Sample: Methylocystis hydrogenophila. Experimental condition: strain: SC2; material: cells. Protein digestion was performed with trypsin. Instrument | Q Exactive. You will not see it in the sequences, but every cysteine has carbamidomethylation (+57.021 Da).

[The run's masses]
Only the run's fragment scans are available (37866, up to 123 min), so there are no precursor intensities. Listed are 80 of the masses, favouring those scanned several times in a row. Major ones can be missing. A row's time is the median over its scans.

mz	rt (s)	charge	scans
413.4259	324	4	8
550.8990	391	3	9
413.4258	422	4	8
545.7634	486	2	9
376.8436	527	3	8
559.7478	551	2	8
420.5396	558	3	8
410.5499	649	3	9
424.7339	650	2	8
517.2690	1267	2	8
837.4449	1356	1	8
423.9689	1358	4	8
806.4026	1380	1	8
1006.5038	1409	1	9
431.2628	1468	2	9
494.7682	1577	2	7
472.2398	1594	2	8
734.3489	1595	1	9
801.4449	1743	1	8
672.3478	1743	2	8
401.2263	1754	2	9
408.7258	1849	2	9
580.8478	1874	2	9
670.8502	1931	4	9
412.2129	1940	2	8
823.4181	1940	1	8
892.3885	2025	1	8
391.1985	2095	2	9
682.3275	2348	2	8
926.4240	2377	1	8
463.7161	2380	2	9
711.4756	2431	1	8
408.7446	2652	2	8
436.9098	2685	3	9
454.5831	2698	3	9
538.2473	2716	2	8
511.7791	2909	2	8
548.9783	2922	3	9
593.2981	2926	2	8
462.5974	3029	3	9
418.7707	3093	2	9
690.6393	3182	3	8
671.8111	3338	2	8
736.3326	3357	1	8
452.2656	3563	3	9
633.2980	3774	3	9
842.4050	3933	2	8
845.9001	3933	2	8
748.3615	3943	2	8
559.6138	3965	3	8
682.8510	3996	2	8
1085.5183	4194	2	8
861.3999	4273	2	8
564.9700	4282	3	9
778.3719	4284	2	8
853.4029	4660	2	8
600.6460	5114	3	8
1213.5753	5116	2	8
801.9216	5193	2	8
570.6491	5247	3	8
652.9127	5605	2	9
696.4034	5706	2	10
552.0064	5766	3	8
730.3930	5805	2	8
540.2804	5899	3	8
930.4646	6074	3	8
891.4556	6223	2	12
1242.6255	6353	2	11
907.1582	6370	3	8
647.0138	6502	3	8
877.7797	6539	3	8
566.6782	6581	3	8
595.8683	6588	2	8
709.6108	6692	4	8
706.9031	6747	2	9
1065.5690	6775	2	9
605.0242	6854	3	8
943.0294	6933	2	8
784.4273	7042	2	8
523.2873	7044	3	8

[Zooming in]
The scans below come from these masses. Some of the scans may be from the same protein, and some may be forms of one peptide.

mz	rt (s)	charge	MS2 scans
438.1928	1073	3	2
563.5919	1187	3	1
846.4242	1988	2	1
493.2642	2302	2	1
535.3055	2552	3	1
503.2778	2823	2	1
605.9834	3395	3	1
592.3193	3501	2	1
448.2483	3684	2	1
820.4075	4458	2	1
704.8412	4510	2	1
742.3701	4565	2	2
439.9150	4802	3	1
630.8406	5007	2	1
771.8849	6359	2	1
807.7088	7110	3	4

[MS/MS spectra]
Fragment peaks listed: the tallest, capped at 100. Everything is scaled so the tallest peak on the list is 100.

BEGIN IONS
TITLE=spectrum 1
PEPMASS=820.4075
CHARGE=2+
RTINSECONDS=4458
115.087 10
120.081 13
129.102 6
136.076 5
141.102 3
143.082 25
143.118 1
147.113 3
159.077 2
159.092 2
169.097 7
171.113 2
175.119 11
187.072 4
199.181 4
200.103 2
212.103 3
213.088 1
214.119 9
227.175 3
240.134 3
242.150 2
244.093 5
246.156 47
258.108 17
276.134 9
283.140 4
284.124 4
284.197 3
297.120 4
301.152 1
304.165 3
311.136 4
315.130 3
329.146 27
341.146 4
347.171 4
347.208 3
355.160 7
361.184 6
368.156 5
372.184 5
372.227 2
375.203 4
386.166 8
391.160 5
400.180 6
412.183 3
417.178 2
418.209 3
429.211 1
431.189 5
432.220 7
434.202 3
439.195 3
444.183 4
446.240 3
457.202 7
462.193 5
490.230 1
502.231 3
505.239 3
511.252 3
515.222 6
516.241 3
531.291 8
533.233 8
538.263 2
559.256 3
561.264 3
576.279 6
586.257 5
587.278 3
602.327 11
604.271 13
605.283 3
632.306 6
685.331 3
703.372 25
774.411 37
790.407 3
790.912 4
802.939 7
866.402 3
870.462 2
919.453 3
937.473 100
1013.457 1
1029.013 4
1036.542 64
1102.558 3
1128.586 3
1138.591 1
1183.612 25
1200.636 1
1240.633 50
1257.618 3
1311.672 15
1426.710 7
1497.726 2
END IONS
Assigned peaks: 175.119 y1 | 246.156 y2 | 361.184 y3 | 432.220 y4 | 531.291 y5 | 602.327 y6 | 703.372 y7 | 774.411 y8 | 937.473 y9 | 1036.542 y10 | 1183.612 y11 | 1240.633 y12 | 1311.672 y13 | 1426.710 y14 | 1497.726 y15 | 143.082 b2 | 214.119 b3 | 329.146 b4 | 400.180 b5 | 457.202 b6 | 604.271 b7 | 866.402 b9 | 311.136 b4-H2O | 439.195 b6-H2O | 586.257 b7-H2O | 685.331 b8-H2O | 115.087 a2 | 301.152 a4 | 429.211 a6 | 576.279 a7 | 143.118 int(AV-CO) | 159.077 int(AD-CO) | 171.113 int(AV) | 187.072 int(AD) | 242.150 int(AVA) | 244.093 int(DAG) | 258.108 int(AAD) | 276.134 int(AGF) | 304.165 int(GFV) | 315.130 int(ADAG) | 375.203 int(AGFV) | 391.160 int(DAGF) | 120.081 imm. F | 136.076 imm. Y
Proposed peptide: AAADAGFVYATAVADAR, confident, 99%
Source protein: Methylmalonyl-CoA mutase (F7D13_14125, A0ABX6EMB9, Methylocystis rosea)

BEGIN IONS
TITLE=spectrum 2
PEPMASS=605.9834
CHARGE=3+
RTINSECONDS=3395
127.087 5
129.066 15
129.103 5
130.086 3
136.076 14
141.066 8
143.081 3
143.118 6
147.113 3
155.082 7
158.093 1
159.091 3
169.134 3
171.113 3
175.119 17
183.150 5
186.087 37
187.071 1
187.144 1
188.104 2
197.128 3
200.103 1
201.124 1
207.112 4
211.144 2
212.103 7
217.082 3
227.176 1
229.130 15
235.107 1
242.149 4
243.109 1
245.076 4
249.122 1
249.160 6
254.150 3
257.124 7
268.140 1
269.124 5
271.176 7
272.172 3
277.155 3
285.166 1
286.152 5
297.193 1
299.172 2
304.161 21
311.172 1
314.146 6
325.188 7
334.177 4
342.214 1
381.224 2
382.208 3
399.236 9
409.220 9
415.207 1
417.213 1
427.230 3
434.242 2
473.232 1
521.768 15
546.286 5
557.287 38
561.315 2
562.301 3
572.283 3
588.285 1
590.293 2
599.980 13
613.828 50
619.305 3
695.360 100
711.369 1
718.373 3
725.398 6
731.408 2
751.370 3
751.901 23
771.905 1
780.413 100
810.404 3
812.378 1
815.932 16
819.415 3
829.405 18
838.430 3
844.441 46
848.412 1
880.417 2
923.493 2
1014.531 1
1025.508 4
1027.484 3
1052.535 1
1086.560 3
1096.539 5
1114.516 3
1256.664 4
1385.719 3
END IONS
Assigned peaks: 175.119 y1 | 304.161 y2 | 546.286 y4 | 829.405 y7 | 415.207 y7 2+ | 521.768 y9 2+ | 557.287 y10 2+ | 613.828 y11 2+ | 695.360 y12 2+ | 751.901 y13 2+ | 780.413 y14 2+ | 815.932 y15 2+ | 844.441 y16 2+ | 129.066 b2 | 186.087 b3 | 257.124 b4 | 314.146 b5 | 427.230 b6 | 590.293 b7 | 286.152 y2-H2O | 812.378 y7-NH3 | 1025.508 y9-NH3 | 1096.539 y10-NH3 | 771.905 y14-NH3 2+ | 409.220 b6-H2O | 572.283 b7-H2O | 562.301 b13-H2O 2+ | 158.093 a3 | 229.130 a4 | 399.236 a6 | 599.980 precursor-H2O 3+ | 127.087 int(PG-CO) | 143.118 int(GL-CO) | 155.082 int(PG) | 171.113 int(GL) | 187.071 int(GE) | 200.103 int(AGA) | 242.149 int(AGL) | 249.160 int(LY-CO) | 277.155 int(LY) | 285.166 int(AGR) | 299.172 int(GAGL) | 334.177 int(GLY) | 136.076 imm. Y
Proposed peptide: GAGAGLYLAGRPGELEER, confident, 99%
Source protein: Methylmalonyl-CoA mutase (F7D13_14125, A0ABX6EMB9, Methylocystis rosea)

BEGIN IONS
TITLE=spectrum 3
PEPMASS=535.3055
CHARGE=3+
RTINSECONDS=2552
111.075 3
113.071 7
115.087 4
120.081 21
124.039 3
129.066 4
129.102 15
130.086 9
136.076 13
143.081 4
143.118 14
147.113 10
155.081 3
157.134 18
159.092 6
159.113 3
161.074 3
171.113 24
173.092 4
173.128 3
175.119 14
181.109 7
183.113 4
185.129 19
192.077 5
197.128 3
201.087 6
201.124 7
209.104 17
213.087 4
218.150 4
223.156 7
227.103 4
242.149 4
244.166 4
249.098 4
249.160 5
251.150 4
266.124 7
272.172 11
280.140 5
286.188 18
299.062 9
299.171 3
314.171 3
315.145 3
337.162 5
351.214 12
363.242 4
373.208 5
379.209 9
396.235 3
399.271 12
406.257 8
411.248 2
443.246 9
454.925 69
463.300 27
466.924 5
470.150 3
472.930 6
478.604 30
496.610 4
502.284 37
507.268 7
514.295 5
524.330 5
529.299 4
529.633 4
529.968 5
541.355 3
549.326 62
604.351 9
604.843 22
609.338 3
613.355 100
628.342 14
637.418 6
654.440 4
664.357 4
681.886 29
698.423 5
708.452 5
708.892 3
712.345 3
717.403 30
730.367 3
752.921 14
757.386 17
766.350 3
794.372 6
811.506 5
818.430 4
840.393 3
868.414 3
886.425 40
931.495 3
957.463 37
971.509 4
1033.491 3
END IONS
Assigned peaks: -
Proposed peptide: unassigned

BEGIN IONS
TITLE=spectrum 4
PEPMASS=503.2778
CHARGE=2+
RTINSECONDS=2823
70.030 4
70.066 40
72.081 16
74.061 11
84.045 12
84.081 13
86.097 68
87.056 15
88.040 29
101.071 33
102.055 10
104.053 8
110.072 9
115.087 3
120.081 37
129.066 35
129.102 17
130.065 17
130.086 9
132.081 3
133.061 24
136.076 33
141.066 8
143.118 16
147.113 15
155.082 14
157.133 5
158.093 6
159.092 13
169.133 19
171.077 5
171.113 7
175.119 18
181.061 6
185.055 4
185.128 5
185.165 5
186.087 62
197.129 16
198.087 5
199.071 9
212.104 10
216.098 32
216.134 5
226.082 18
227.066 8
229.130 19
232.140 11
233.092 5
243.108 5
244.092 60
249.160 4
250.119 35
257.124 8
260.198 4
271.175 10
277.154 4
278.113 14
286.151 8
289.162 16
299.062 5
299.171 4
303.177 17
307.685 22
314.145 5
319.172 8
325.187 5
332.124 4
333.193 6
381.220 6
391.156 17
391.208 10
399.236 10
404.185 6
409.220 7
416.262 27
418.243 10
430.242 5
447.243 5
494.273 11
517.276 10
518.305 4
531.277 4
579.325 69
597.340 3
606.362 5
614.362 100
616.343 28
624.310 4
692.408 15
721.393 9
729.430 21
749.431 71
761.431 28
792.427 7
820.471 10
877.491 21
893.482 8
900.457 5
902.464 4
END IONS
Compared with scan 2, this peptide measures about 810.39 Da lighter. Recurring here: that scan's b2, b3, b4, b5 and y1.
Assigned peaks: 175.119 y1 | 232.140 y2 | 303.177 y3 | 416.262 y4 | 579.325 y5 | 692.408 y6 | 749.431 y7 | 820.471 y8 | 877.491 y9 | 129.066 b2 | 186.087 b3 | 257.124 b4 | 314.145 b5 | 286.151 y3-NH3 | 399.236 y4-NH3 | 409.220 b6-H2O | 101.071 a2 | 158.093 a3 | 229.130 a4 | 494.273 precursor-H2O 2+ | 299.171 int(GAGL) | 86.097 imm. L/I | 136.076 imm. Y
Proposed peptide: GAGAGLYLAGR, confident, 99%
Source protein: Methylmalonyl-CoA mutase (F7D13_14125, A0ABX6EMB9, Methylocystis rosea)

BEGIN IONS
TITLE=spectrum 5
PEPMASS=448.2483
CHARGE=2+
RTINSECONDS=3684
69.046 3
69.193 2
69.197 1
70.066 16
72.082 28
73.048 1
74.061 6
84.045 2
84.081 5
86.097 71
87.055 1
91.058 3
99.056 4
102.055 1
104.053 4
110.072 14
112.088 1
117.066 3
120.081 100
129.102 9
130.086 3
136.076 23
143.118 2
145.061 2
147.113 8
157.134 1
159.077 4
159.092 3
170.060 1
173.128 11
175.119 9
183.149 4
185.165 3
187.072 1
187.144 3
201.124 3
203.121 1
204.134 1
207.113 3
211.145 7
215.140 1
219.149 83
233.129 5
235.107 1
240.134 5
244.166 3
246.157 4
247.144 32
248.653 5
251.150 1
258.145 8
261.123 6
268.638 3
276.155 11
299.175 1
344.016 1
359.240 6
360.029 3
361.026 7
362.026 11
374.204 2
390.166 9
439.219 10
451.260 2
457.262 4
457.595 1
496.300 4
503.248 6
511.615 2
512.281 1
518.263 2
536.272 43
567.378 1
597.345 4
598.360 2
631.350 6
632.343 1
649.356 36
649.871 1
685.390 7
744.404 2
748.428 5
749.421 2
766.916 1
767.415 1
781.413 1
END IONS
Assigned peaks: 147.113 y1 | 276.155 y2 | 439.219 y3 | 536.272 y4 | 268.638 y4 2+ | 649.356 y5 | 748.428 y6 | 247.144 b2 | 129.102 y1-H2O | 130.086 y1-NH3 | 258.145 y2-H2O | 518.263 y4-H2O | 631.350 y5-H2O | 219.149 a2 | 183.149 int(LP-CO) | 211.145 int(LP) | 233.129 int(PY-CO) | 261.123 int(PY) | 374.204 int(LPY) | 390.166 int(PYE) | 503.248 int(LPYE) | 70.066 imm. P | 72.082 imm. V | 84.045 imm. E-H2O | 84.081 imm. K-NH3 | 86.097 imm. L/I | 102.055 imm. E | 120.081 imm. F | 136.076 imm. Y
Proposed peptide: FVLPYEK, confident, 99%
Source protein: Glycerol-3-phosphate dehydrogenase (F7D13_14865, A0ABX6EPB0, Methylocystis rosea)

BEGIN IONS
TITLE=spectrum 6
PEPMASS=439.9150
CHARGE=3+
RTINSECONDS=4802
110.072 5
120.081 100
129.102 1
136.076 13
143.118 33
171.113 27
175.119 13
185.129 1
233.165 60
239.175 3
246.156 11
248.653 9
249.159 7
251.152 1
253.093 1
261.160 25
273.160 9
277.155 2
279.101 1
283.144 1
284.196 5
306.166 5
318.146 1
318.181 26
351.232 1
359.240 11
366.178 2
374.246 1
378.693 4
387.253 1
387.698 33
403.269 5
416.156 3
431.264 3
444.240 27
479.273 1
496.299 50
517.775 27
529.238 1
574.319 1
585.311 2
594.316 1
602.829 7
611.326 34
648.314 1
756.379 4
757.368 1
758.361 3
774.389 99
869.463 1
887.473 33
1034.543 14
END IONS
Assigned peaks: 175.119 y1 | 246.156 y2 | 359.240 y3 | 496.299 y4 | 248.653 y4 2+ | 611.326 y5 | 306.166 y5 2+ | 774.389 y6 | 387.698 y6 2+ | 887.473 y7 | 444.240 y7 2+ | 1034.543 y8 | 517.775 y8 2+ | 574.319 y9 2+ | 602.829 y10 2+ | 171.113 b2 | 284.196 b3 | 431.264 b4 | 479.273 y4-NH3 | 756.379 y6-H2O | 757.368 y6-NH3 | 378.693 y6-H2O 2+ | 869.463 y7-H2O | 594.316 y10-NH3 2+ | 143.118 a2 | 403.269 a4 | 185.129 int(LA) | 233.165 int(LF-CO) | 249.159 int(IY-CO) | 251.152 int(HL) | 253.093 int(DH) | 261.160 int(LF) | 277.155 int(IY) | 318.181 int(GLF) | 366.178 int(DHL) | 374.246 int(LFI) | 416.156 int(YDH) | 529.238 int(IYDH) | 110.072 imm. H | 120.081 imm. F | 136.076 imm. Y
Proposed peptide: LGLFIYDHLAR, probable, 90% / LGLFLYDHLAR, unlikely, 5%
The sequence fits with Ile and with Leu.
Source protein: Glycerol-3-phosphate dehydrogenase (F7D13_14865, A0ABX6EPB0, Methylocystis rosea)

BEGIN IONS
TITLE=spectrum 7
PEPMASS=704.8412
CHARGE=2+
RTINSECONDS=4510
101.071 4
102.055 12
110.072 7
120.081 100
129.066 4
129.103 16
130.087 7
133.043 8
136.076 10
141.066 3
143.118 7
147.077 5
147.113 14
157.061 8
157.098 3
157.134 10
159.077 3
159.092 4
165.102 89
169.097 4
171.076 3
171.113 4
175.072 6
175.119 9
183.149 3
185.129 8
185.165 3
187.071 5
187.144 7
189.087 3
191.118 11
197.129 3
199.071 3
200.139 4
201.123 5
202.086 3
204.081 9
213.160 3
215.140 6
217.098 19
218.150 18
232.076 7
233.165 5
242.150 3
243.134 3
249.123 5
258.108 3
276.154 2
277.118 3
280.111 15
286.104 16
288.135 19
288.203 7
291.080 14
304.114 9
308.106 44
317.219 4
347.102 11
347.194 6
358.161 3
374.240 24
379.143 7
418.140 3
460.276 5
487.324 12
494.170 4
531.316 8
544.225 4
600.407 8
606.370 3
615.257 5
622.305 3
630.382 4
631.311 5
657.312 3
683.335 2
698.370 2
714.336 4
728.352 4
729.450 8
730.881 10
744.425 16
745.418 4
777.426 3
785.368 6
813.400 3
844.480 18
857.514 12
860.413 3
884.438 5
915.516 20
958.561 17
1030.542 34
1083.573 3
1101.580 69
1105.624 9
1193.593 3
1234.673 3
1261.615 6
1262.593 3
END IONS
Assigned peaks: 147.113 y1 | 218.150 y2 | 317.219 y3 | 374.240 y4 | 487.324 y5 | 600.407 y6 | 729.450 y7 | 844.480 y8 | 915.516 y9 | 1030.542 y10 | 1101.580 y11 | 1261.615 y12 | 631.311 y12 2+ | 308.106 b2 | 379.143 b3 | 494.170 b4 | 129.103 y1-H2O | 130.087 y1-NH3 | 200.139 y2-H2O | 201.123 y2-NH3 | 1083.573 y11-H2O | 622.305 y12-H2O 2+ | 280.111 a2 | 143.118 int(LG-CO) | 157.098 int(GV) | 159.077 int(AD-CO) | 171.113 int(LG) | 187.071 int(AD) | 204.081 int(CA-CO) | 215.140 int(EL-CO) | 232.076 int(CA) | 243.134 int(EL) | 258.108 int(ADA) | 347.102 int(CAD) | 358.161 int(DEL) | 418.140 int(CADA) | 102.055 imm. E | 120.081 imm. F | 133.043 imm. C(cam)
Proposed peptide: FCADADELLGVAK, confident, 99%
Source protein: Methylmalonyl-CoA mutase (F7D13_14125, A0ABX6EMB9, Methylocystis rosea)

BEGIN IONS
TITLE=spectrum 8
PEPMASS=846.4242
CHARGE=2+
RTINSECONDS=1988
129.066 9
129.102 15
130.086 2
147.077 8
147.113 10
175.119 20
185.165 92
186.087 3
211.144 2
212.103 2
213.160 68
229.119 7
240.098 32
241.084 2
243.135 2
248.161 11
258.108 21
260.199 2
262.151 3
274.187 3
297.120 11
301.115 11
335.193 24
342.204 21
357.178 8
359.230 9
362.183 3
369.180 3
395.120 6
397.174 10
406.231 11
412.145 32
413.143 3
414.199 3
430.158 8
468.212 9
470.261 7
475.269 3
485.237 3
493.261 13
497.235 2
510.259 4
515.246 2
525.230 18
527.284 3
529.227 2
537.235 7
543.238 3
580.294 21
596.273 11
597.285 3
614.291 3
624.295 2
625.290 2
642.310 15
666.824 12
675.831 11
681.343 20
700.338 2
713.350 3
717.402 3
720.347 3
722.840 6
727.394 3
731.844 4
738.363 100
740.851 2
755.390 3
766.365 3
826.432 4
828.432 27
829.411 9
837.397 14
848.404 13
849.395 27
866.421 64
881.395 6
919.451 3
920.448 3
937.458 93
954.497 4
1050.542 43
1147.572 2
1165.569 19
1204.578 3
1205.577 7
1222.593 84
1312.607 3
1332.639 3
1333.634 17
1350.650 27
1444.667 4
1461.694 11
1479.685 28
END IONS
Assigned peaks: 147.113 y1 | 248.161 y2 | 335.193 y3 | 406.231 y4 | 493.261 y5 | 580.294 y6 | 681.343 y7 | 738.363 y8 | 866.421 y9 | 937.458 y10 | 1050.542 y11 | 1165.569 y12 | 1222.593 y13 | 1350.650 y14 | 675.831 y14 2+ | 1479.685 y15 | 213.160 b2 | 342.204 b3 | 470.261 b4 | 527.284 b5 | 642.310 b6 | 755.390 b7 | 826.432 b8 | 954.497 b9 | 129.102 y1-H2O | 130.086 y1-NH3 | 720.347 y8-H2O | 848.404 y9-H2O | 849.395 y9-NH3 | 919.451 y10-H2O | 1204.578 y13-H2O | 1332.639 y14-H2O | 1333.634 y14-NH3 | 666.824 y14-H2O 2+ | 1461.694 y15-H2O | 731.844 y15-NH3 2+ | 510.259 b5-NH3 | 624.295 b6-H2O | 185.165 a2 | 727.394 a7 | 186.087 int(QG) | 229.119 int(VE) | 240.098 int(EQ-H2O) | 258.108 int(EQ) | 301.115 int(QGD) | 357.178 int(VEQ) | 414.199 int(VEQG) | 430.158 int(EQGD) | 920.448 y10-H2O isotope
Proposed peptide: LVEQGDLAQGTSSASTK, confident, 99%
Source protein: Glycerol-3-phosphate dehydrogenase (F7D13_14865, A0ABX6EPB0, Methylocystis rosea)

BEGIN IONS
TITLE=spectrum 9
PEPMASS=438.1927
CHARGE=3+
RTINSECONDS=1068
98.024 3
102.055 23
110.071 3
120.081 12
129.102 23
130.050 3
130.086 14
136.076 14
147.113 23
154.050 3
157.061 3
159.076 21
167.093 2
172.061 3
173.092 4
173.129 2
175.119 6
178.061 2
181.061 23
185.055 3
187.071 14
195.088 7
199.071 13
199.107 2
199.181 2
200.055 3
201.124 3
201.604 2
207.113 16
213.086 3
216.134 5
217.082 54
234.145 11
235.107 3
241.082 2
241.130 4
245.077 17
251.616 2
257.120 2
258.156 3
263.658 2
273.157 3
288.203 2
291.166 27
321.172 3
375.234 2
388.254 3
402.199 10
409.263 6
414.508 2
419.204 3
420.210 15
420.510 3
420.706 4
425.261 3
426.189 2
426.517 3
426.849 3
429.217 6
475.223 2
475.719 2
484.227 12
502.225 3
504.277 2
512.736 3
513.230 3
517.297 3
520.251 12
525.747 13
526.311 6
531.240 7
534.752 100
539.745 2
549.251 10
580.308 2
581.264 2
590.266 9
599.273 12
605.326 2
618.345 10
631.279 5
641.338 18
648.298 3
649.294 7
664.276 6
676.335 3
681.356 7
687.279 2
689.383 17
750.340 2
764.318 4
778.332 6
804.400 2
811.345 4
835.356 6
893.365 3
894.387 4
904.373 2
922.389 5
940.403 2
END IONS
Assigned peaks: 147.113 y1 | 234.145 y2 | 291.166 y3 | 420.210 y4 | 549.251 y5 | 664.276 y6 | 811.345 y7 | 484.227 y8 2+ | 534.752 y9 2+ | 599.273 y10 2+ | 245.077 b2 | 502.225 b4 | 251.616 b4 2+ | 649.294 b5 | 764.318 b6 | 893.365 b7 | 129.102 y1-H2O | 130.086 y1-NH3 | 216.134 y2-H2O | 273.157 y3-H2O | 402.199 y4-H2O | 201.604 y4-H2O 2+ | 531.240 y5-H2O | 475.223 y8-H2O 2+ | 475.719 y8-NH3 2+ | 525.747 y9-H2O 2+ | 590.266 y10-H2O 2+ | 631.279 b5-H2O | 217.082 a2 | 159.076 int(EG-CO) | 187.071 int(EG) | 258.156 int(TR) | 419.204 int(RFD) | 520.251 int(TRFD) | 102.055 imm. E | 120.081 imm. F
Proposed peptide: DETRFDEEGSK, confident, 99%
Source protein: Uncharacterized protein (F7D13_10645, A0ABX6EIQ6, Methylocystis rosea)

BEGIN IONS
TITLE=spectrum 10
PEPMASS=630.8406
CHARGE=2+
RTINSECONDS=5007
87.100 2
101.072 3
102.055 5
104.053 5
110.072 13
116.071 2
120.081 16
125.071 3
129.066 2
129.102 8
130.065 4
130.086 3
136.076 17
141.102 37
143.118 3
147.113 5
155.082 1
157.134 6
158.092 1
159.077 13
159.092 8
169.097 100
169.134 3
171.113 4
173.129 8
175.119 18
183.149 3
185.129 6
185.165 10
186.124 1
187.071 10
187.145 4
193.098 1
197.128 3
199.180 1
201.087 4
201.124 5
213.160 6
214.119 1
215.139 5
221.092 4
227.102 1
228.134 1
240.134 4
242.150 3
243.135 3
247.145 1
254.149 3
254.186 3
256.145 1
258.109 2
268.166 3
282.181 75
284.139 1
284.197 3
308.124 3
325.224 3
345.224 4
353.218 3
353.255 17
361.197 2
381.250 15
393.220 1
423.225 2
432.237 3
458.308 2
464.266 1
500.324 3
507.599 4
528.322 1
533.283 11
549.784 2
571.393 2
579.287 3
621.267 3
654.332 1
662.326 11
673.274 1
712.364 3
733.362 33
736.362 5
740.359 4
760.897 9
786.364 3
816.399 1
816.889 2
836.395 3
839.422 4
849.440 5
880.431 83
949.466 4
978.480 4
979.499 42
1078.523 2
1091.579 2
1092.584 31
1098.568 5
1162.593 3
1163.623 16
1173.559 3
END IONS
Assigned peaks: 175.119 y1 | 361.197 y2 | 432.237 y3 | 533.283 y4 | 662.326 y5 | 733.362 y6 | 880.431 y7 | 979.499 y8 | 1092.584 y9 | 1163.623 y10 | 169.097 b2 | 282.181 b3 | 381.250 b4 | 528.322 b5 | 158.092 y1-NH3 | 141.102 a2 | 254.186 a3 | 353.255 a4 | 500.324 a5 | 157.134 int(AL-CO) | 185.129 int(AL) | 185.165 int(LV-CO) | 201.087 int(AE) | 213.160 int(LV) | 247.145 int(VF) | 284.197 int(ALV) | 102.055 imm. E | 120.081 imm. F | 159.092 imm. W
Proposed peptide: PALVFAETAWR, confident, 99%
Source protein: Methylmalonyl-CoA mutase (F7D13_14125, A0ABX6EMB9, Methylocystis rosea)

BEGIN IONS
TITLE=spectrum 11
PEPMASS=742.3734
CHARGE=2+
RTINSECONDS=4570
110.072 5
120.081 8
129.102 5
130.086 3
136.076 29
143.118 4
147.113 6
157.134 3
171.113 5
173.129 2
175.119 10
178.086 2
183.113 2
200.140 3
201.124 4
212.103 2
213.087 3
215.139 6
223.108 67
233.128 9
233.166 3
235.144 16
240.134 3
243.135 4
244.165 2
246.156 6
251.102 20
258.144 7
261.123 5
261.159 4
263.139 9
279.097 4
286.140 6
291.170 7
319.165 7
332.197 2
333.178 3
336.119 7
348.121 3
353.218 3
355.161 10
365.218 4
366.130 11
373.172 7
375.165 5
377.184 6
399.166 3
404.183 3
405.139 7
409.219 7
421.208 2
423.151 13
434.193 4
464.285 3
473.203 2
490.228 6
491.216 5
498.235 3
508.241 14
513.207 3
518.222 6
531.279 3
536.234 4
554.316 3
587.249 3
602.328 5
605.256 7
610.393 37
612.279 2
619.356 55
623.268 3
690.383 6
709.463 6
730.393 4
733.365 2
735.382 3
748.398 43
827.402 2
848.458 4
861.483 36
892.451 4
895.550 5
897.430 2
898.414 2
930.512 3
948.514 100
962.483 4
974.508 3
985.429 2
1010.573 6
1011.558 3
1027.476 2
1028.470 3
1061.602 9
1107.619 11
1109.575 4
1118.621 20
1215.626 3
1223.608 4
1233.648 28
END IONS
Assigned peaks: 175.119 y1 | 246.156 y2 | 409.219 y3 | 619.356 y5 | 748.398 y6 | 861.483 y7 | 948.514 y8 | 1061.602 y9 | 1118.621 y10 | 1233.648 y11 | 251.102 b2 | 366.130 b3 | 423.151 b4 | 536.234 b5 | 623.268 b6 | 602.328 y5-NH3 | 730.393 y6-H2O | 930.512 y8-H2O | 348.121 b3-H2O | 405.139 b4-H2O | 518.222 b5-H2O | 605.256 b6-H2O | 223.108 a2 | 508.241 a5 | 733.365 precursor-H2O 2+ | 143.118 int(GL-CO) | 171.113 int(GL) | 173.129 int(LS-CO) | 183.113 int(LS-H2O) | 201.124 int(LS) | 215.139 int(LE-CO) | 240.134 int(GLS-H2O) | 243.135 int(LE) | 258.144 int(GLS) | 279.097 int(YD) | 286.140 int(DGL) | 336.119 int(YDG) | 373.172 int(DGLS) | 136.076 imm. Y
Proposed peptide: SYDGLSLEPIYAR, confident, 99%
Source protein: Methylmalonyl-CoA mutase (F7D13_14125, A0ABX6EMB9, Methylocystis rosea)

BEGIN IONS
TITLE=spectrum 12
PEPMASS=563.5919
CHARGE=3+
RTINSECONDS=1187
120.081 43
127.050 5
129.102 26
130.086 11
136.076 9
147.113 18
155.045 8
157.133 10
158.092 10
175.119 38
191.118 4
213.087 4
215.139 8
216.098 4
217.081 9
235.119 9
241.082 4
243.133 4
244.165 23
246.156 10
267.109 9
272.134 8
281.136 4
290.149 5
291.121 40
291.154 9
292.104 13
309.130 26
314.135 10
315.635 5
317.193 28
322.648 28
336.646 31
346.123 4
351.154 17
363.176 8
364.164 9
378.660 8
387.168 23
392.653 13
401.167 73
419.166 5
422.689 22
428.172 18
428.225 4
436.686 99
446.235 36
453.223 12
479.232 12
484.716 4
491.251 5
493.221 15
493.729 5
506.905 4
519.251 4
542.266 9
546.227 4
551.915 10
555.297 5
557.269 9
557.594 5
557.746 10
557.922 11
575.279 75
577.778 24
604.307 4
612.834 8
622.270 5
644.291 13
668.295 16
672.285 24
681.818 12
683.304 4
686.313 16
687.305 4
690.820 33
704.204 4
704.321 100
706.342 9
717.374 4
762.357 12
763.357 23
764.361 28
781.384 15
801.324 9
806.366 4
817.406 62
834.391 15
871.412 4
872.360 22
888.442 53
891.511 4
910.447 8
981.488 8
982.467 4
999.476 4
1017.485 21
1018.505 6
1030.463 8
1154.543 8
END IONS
Assigned peaks: -
Proposed peptide: none found

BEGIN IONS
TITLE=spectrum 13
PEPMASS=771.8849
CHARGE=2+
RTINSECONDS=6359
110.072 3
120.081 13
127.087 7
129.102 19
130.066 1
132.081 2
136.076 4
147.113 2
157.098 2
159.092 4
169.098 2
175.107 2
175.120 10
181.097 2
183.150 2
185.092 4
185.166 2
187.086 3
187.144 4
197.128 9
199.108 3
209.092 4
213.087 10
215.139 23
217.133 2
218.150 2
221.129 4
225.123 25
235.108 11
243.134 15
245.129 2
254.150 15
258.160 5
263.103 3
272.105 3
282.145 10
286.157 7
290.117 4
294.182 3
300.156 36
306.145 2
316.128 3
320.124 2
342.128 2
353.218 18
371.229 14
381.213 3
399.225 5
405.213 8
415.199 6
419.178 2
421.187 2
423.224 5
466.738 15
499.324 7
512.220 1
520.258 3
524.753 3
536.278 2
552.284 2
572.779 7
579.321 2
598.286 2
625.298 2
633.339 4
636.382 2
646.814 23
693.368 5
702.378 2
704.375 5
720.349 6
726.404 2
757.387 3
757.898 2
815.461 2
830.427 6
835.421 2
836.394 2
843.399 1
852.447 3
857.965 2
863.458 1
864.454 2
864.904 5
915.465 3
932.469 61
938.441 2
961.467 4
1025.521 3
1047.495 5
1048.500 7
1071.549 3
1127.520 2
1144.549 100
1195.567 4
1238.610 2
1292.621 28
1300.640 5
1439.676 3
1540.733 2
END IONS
Assigned peaks: 175.120 y1 | 421.187 y3 | 520.258 y4 | 633.339 y5 | 704.375 y6 | 835.421 y7 | 932.469 y8 | 466.738 y8 2+ | 1047.495 y9 | 1144.549 y10 | 572.779 y10 2+ | 1300.640 y12 | 243.134 b2 | 300.156 b3 | 399.225 b4 | 1127.520 y10-NH3 | 225.123 b2-H2O | 282.145 b3-H2O | 381.213 b4-H2O | 215.139 a2 | 371.229 a4 | 129.102 int(GV-CO) | 157.098 int(GV) | 185.092 int(PD-CO) | 197.128 int(VP) | 213.087 int(PD) | 254.150 int(GVP) | 512.220 int(PDPMA) | 625.298 int(PDPMAL)
Proposed peptide: ELGVPDPMALVMDR, confident, 99%
Source protein: Amino acid permease (F7D13_02125, A0ABX6EEP4, Methylocystis rosea)
Likely also present: EPLTFGMTFPFSMHNYQLR [z=3] - 579.321 y4 | 693.368 y5 | 830.427 y6 | 961.467 y7 | 1048.500 y8 | 1195.567 y9 | 1292.621 y10 | 1540.733 y12

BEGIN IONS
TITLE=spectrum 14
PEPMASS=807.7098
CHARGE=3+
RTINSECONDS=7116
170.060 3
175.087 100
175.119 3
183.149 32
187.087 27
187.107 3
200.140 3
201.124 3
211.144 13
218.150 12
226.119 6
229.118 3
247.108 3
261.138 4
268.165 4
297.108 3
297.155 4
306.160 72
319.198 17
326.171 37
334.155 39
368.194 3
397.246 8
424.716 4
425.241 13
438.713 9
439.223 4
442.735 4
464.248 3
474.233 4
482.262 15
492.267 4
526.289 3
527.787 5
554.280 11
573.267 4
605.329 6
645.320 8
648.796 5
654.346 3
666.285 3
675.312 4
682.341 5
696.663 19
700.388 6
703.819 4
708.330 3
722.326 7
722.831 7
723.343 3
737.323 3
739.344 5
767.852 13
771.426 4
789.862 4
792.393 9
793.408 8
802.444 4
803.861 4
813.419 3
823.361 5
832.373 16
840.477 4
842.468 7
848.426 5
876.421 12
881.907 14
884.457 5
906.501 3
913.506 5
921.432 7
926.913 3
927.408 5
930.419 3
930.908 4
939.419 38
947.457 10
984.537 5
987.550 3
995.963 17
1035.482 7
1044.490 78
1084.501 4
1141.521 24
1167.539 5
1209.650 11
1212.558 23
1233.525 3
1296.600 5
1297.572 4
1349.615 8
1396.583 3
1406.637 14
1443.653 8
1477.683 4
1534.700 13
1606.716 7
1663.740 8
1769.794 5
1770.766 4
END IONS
Assigned peaks: 218.150 y2 | 319.198 y3 | 482.262 y4 | 645.320 y5 | 792.393 y6 | 921.432 y7 | 1084.501 y8 | 1141.521 y9 | 1212.558 y10 | 1349.615 y11 | 675.312 y11 2+ | 1406.637 y12 | 703.819 y12 2+ | 1477.683 y13 | 739.344 y13 2+ | 1534.700 y14 | 767.852 y14 2+ | 1663.740 y15 | 832.373 y15 2+ | 881.907 y16 2+ | 939.419 y17 2+ | 995.963 y18 2+ | 1044.490 y19 2+ | 696.663 y19 3+ | 334.155 b2 | 200.140 y2-H2O | 201.124 y2-NH3 | 464.248 y4-H2O | 823.361 y15-H2O 2+ | 930.419 y17-H2O 2+ | 930.908 y17-NH3 2+ | 1035.482 y19-H2O 2+ | 306.160 a2 | 183.149 int(PL-CO) | 211.144 int(PL) | 229.118 int(LD) | 326.171 int(PLD) | 425.241 int(PLDV) | 554.280 int(PLDVE)
Proposed peptide: FWPLDVEGAGHAGYEFYYTAK, confident, 99%
Source protein: Uncharacterized protein (F7D13_10645, A0ABX6EIQ6, Methylocystis rosea)

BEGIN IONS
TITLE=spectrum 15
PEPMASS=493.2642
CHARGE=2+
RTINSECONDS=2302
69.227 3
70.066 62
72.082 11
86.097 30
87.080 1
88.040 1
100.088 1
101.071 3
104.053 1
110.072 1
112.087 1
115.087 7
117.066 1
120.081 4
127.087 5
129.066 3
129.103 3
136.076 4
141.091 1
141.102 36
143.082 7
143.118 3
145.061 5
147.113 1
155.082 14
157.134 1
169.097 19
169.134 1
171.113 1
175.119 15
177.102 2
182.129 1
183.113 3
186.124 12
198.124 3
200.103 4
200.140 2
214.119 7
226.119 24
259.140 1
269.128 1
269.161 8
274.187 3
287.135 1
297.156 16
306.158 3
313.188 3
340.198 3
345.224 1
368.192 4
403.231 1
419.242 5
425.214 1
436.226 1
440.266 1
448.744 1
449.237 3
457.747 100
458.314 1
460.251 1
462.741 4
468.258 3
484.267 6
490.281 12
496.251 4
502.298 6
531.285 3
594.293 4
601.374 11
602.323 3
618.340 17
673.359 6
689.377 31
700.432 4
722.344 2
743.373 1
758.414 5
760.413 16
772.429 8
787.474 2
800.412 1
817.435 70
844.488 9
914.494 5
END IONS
Assigned peaks: 175.119 y1 | 306.158 y2 | 419.242 y3 | 490.281 y4 | 618.340 y5 | 689.377 y6 | 760.413 y7 | 817.435 y8 | 914.494 y9 | 457.747 y9 2+ | 169.097 b2 | 226.119 b3 | 297.156 b4 | 368.192 b5 | 496.251 b6 | 800.412 y8-NH3 | 449.237 y9-NH3 2+ | 141.102 a2 | 198.124 a3 | 269.161 a4 | 340.198 a5 | 468.258 a6 | 115.087 int(AA-CO) | 127.087 int(PG-CO) | 129.066 int(GA) | 143.082 int(AA) | 155.082 int(PG) | 200.103 int(AQ) | 425.214 int(PGAAQ) | 70.066 imm. P | 86.097 imm. L/I | 101.071 imm. Q | 104.053 imm. M | 112.087 imm. R-NH3
Proposed peptide: APGAAQALMR, confident, 99%
Source protein: Methylmalonyl-CoA mutase (F7D13_14125, A0ABX6EMB9, Methylocystis rosea)
Likely also present: NVVAAGLADR [z=2] - 214.119 b2 | 313.188 b3 | 531.285 y5 | 602.323 y6 | 673.359 y7 | 772.429 y8

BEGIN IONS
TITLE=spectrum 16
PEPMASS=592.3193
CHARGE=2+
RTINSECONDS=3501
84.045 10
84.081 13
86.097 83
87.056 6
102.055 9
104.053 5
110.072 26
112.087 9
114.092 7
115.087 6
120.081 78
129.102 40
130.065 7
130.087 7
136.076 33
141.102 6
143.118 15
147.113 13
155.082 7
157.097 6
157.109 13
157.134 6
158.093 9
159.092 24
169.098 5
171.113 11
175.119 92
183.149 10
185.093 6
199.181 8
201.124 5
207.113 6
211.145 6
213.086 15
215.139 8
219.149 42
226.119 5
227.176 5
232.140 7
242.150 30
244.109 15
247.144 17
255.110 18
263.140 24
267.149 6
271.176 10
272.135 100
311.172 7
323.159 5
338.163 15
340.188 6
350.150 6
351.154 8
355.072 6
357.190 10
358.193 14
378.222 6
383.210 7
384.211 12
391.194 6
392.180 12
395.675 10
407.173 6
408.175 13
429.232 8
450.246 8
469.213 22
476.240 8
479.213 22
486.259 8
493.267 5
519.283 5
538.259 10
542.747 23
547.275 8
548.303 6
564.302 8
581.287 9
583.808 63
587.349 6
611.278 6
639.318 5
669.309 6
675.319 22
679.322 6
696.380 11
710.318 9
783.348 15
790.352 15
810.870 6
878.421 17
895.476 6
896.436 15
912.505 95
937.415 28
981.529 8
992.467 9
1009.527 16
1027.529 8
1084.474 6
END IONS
Assigned peaks: 175.119 y1 | 912.505 y7 | 1027.529 y8 | 272.135 b2 | 669.309 b5 | 783.348 b6 | 392.180 b6 2+ | 896.436 b7 | 1009.527 b8 | 157.109 y1-H2O | 158.093 y1-NH3 | 271.176 y2-NH3 | 895.476 y7-NH3 | 255.110 b2-NH3 | 878.421 b7-H2O | 981.529 a8 | 583.808 precursor-NH3 2+ | 86.097 imm. L/I | 87.056 imm. N | 112.087 imm. R-NH3 | 159.092 imm. W
Proposed peptide: RDPWNNILR, confident, 99%
Source protein: Methylmalonyl-CoA mutase (F7D13_14125, A0ABX6EMB9, Methylocystis rosea)
Likely also present: VFFDHFTDR [z=2] - 247.144 b2 | 391.194 y3 | 538.259 y4 | 675.319 y5 | 790.352 y6 | 937.415 y7

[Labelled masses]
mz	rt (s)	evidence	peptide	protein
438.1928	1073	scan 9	DETRFDEEGSK	Uncharacterized protein (A0ABX6EIQ6)
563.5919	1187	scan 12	unlabelled	-
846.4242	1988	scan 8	LVEQGDLAQGTSSASTK	Glycerol-3-phosphate dehydrogenase (A0ABX6EPB0)
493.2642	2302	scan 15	APGAAQALMR	Methylmalonyl-CoA mutase (A0ABX6EMB9)
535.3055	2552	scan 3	unlabelled	-
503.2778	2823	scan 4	GAGAGLYLAGR	Methylmalonyl-CoA mutase (A0ABX6EMB9)
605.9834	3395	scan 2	GAGAGLYLAGRPGELEER	Methylmalonyl-CoA mutase (A0ABX6EMB9)
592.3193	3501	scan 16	RDPWNNILR	Methylmalonyl-CoA mutase (A0ABX6EMB9)
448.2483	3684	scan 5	FVLPYEK	Glycerol-3-phosphate dehydrogenase (A0ABX6EPB0)
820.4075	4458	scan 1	AAADAGFVYATAVADAR	Methylmalonyl-CoA mutase (A0ABX6EMB9)
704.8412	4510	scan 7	FCADADELLGVAK	Methylmalonyl-CoA mutase (A0ABX6EMB9)
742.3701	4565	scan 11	SYDGLSLEPIYAR	Methylmalonyl-CoA mutase (A0ABX6EMB9)
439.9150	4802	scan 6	LGLFIYDHLAR	Glycerol-3-phosphate dehydrogenase (A0ABX6EPB0)
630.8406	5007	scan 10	PALVFAETAWR	Methylmalonyl-CoA mutase (A0ABX6EMB9)
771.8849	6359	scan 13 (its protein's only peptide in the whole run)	ELGVPDPMALVMDR	Amino acid permease (A0ABX6EEP4) (rests on one peptide)
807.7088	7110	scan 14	FWPLDVEGAGHAGYEFYYTAK	Uncharacterized protein (A0ABX6EIQ6)

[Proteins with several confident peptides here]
- Scans 1, 2, 4, 7, 10, 11, 15 and 16: 8 peptides of Methylmalonyl-CoA mutase (F7D13_14125, A0ABX6EMB9, Methylocystis rosea). These scans cover residues 40-52, 143-152, 199-215, 260-272, 293-303, 308-316 and 576-593 of its 621 residues.
- Scans 5, 6 and 8: 3 peptides of Glycerol-3-phosphate dehydrogenase (F7D13_14865, A0ABX6EPB0, Methylocystis rosea). These scans cover residues 30-46, 86-92 and 102-112 of its 488 residues.
- Scans 9 and 14: 2 peptides of Uncharacterized protein (F7D13_10645, A0ABX6EIQ6, Methylocystis rosea). These scans cover residues 66-86 and 139-149 of its 158 residues.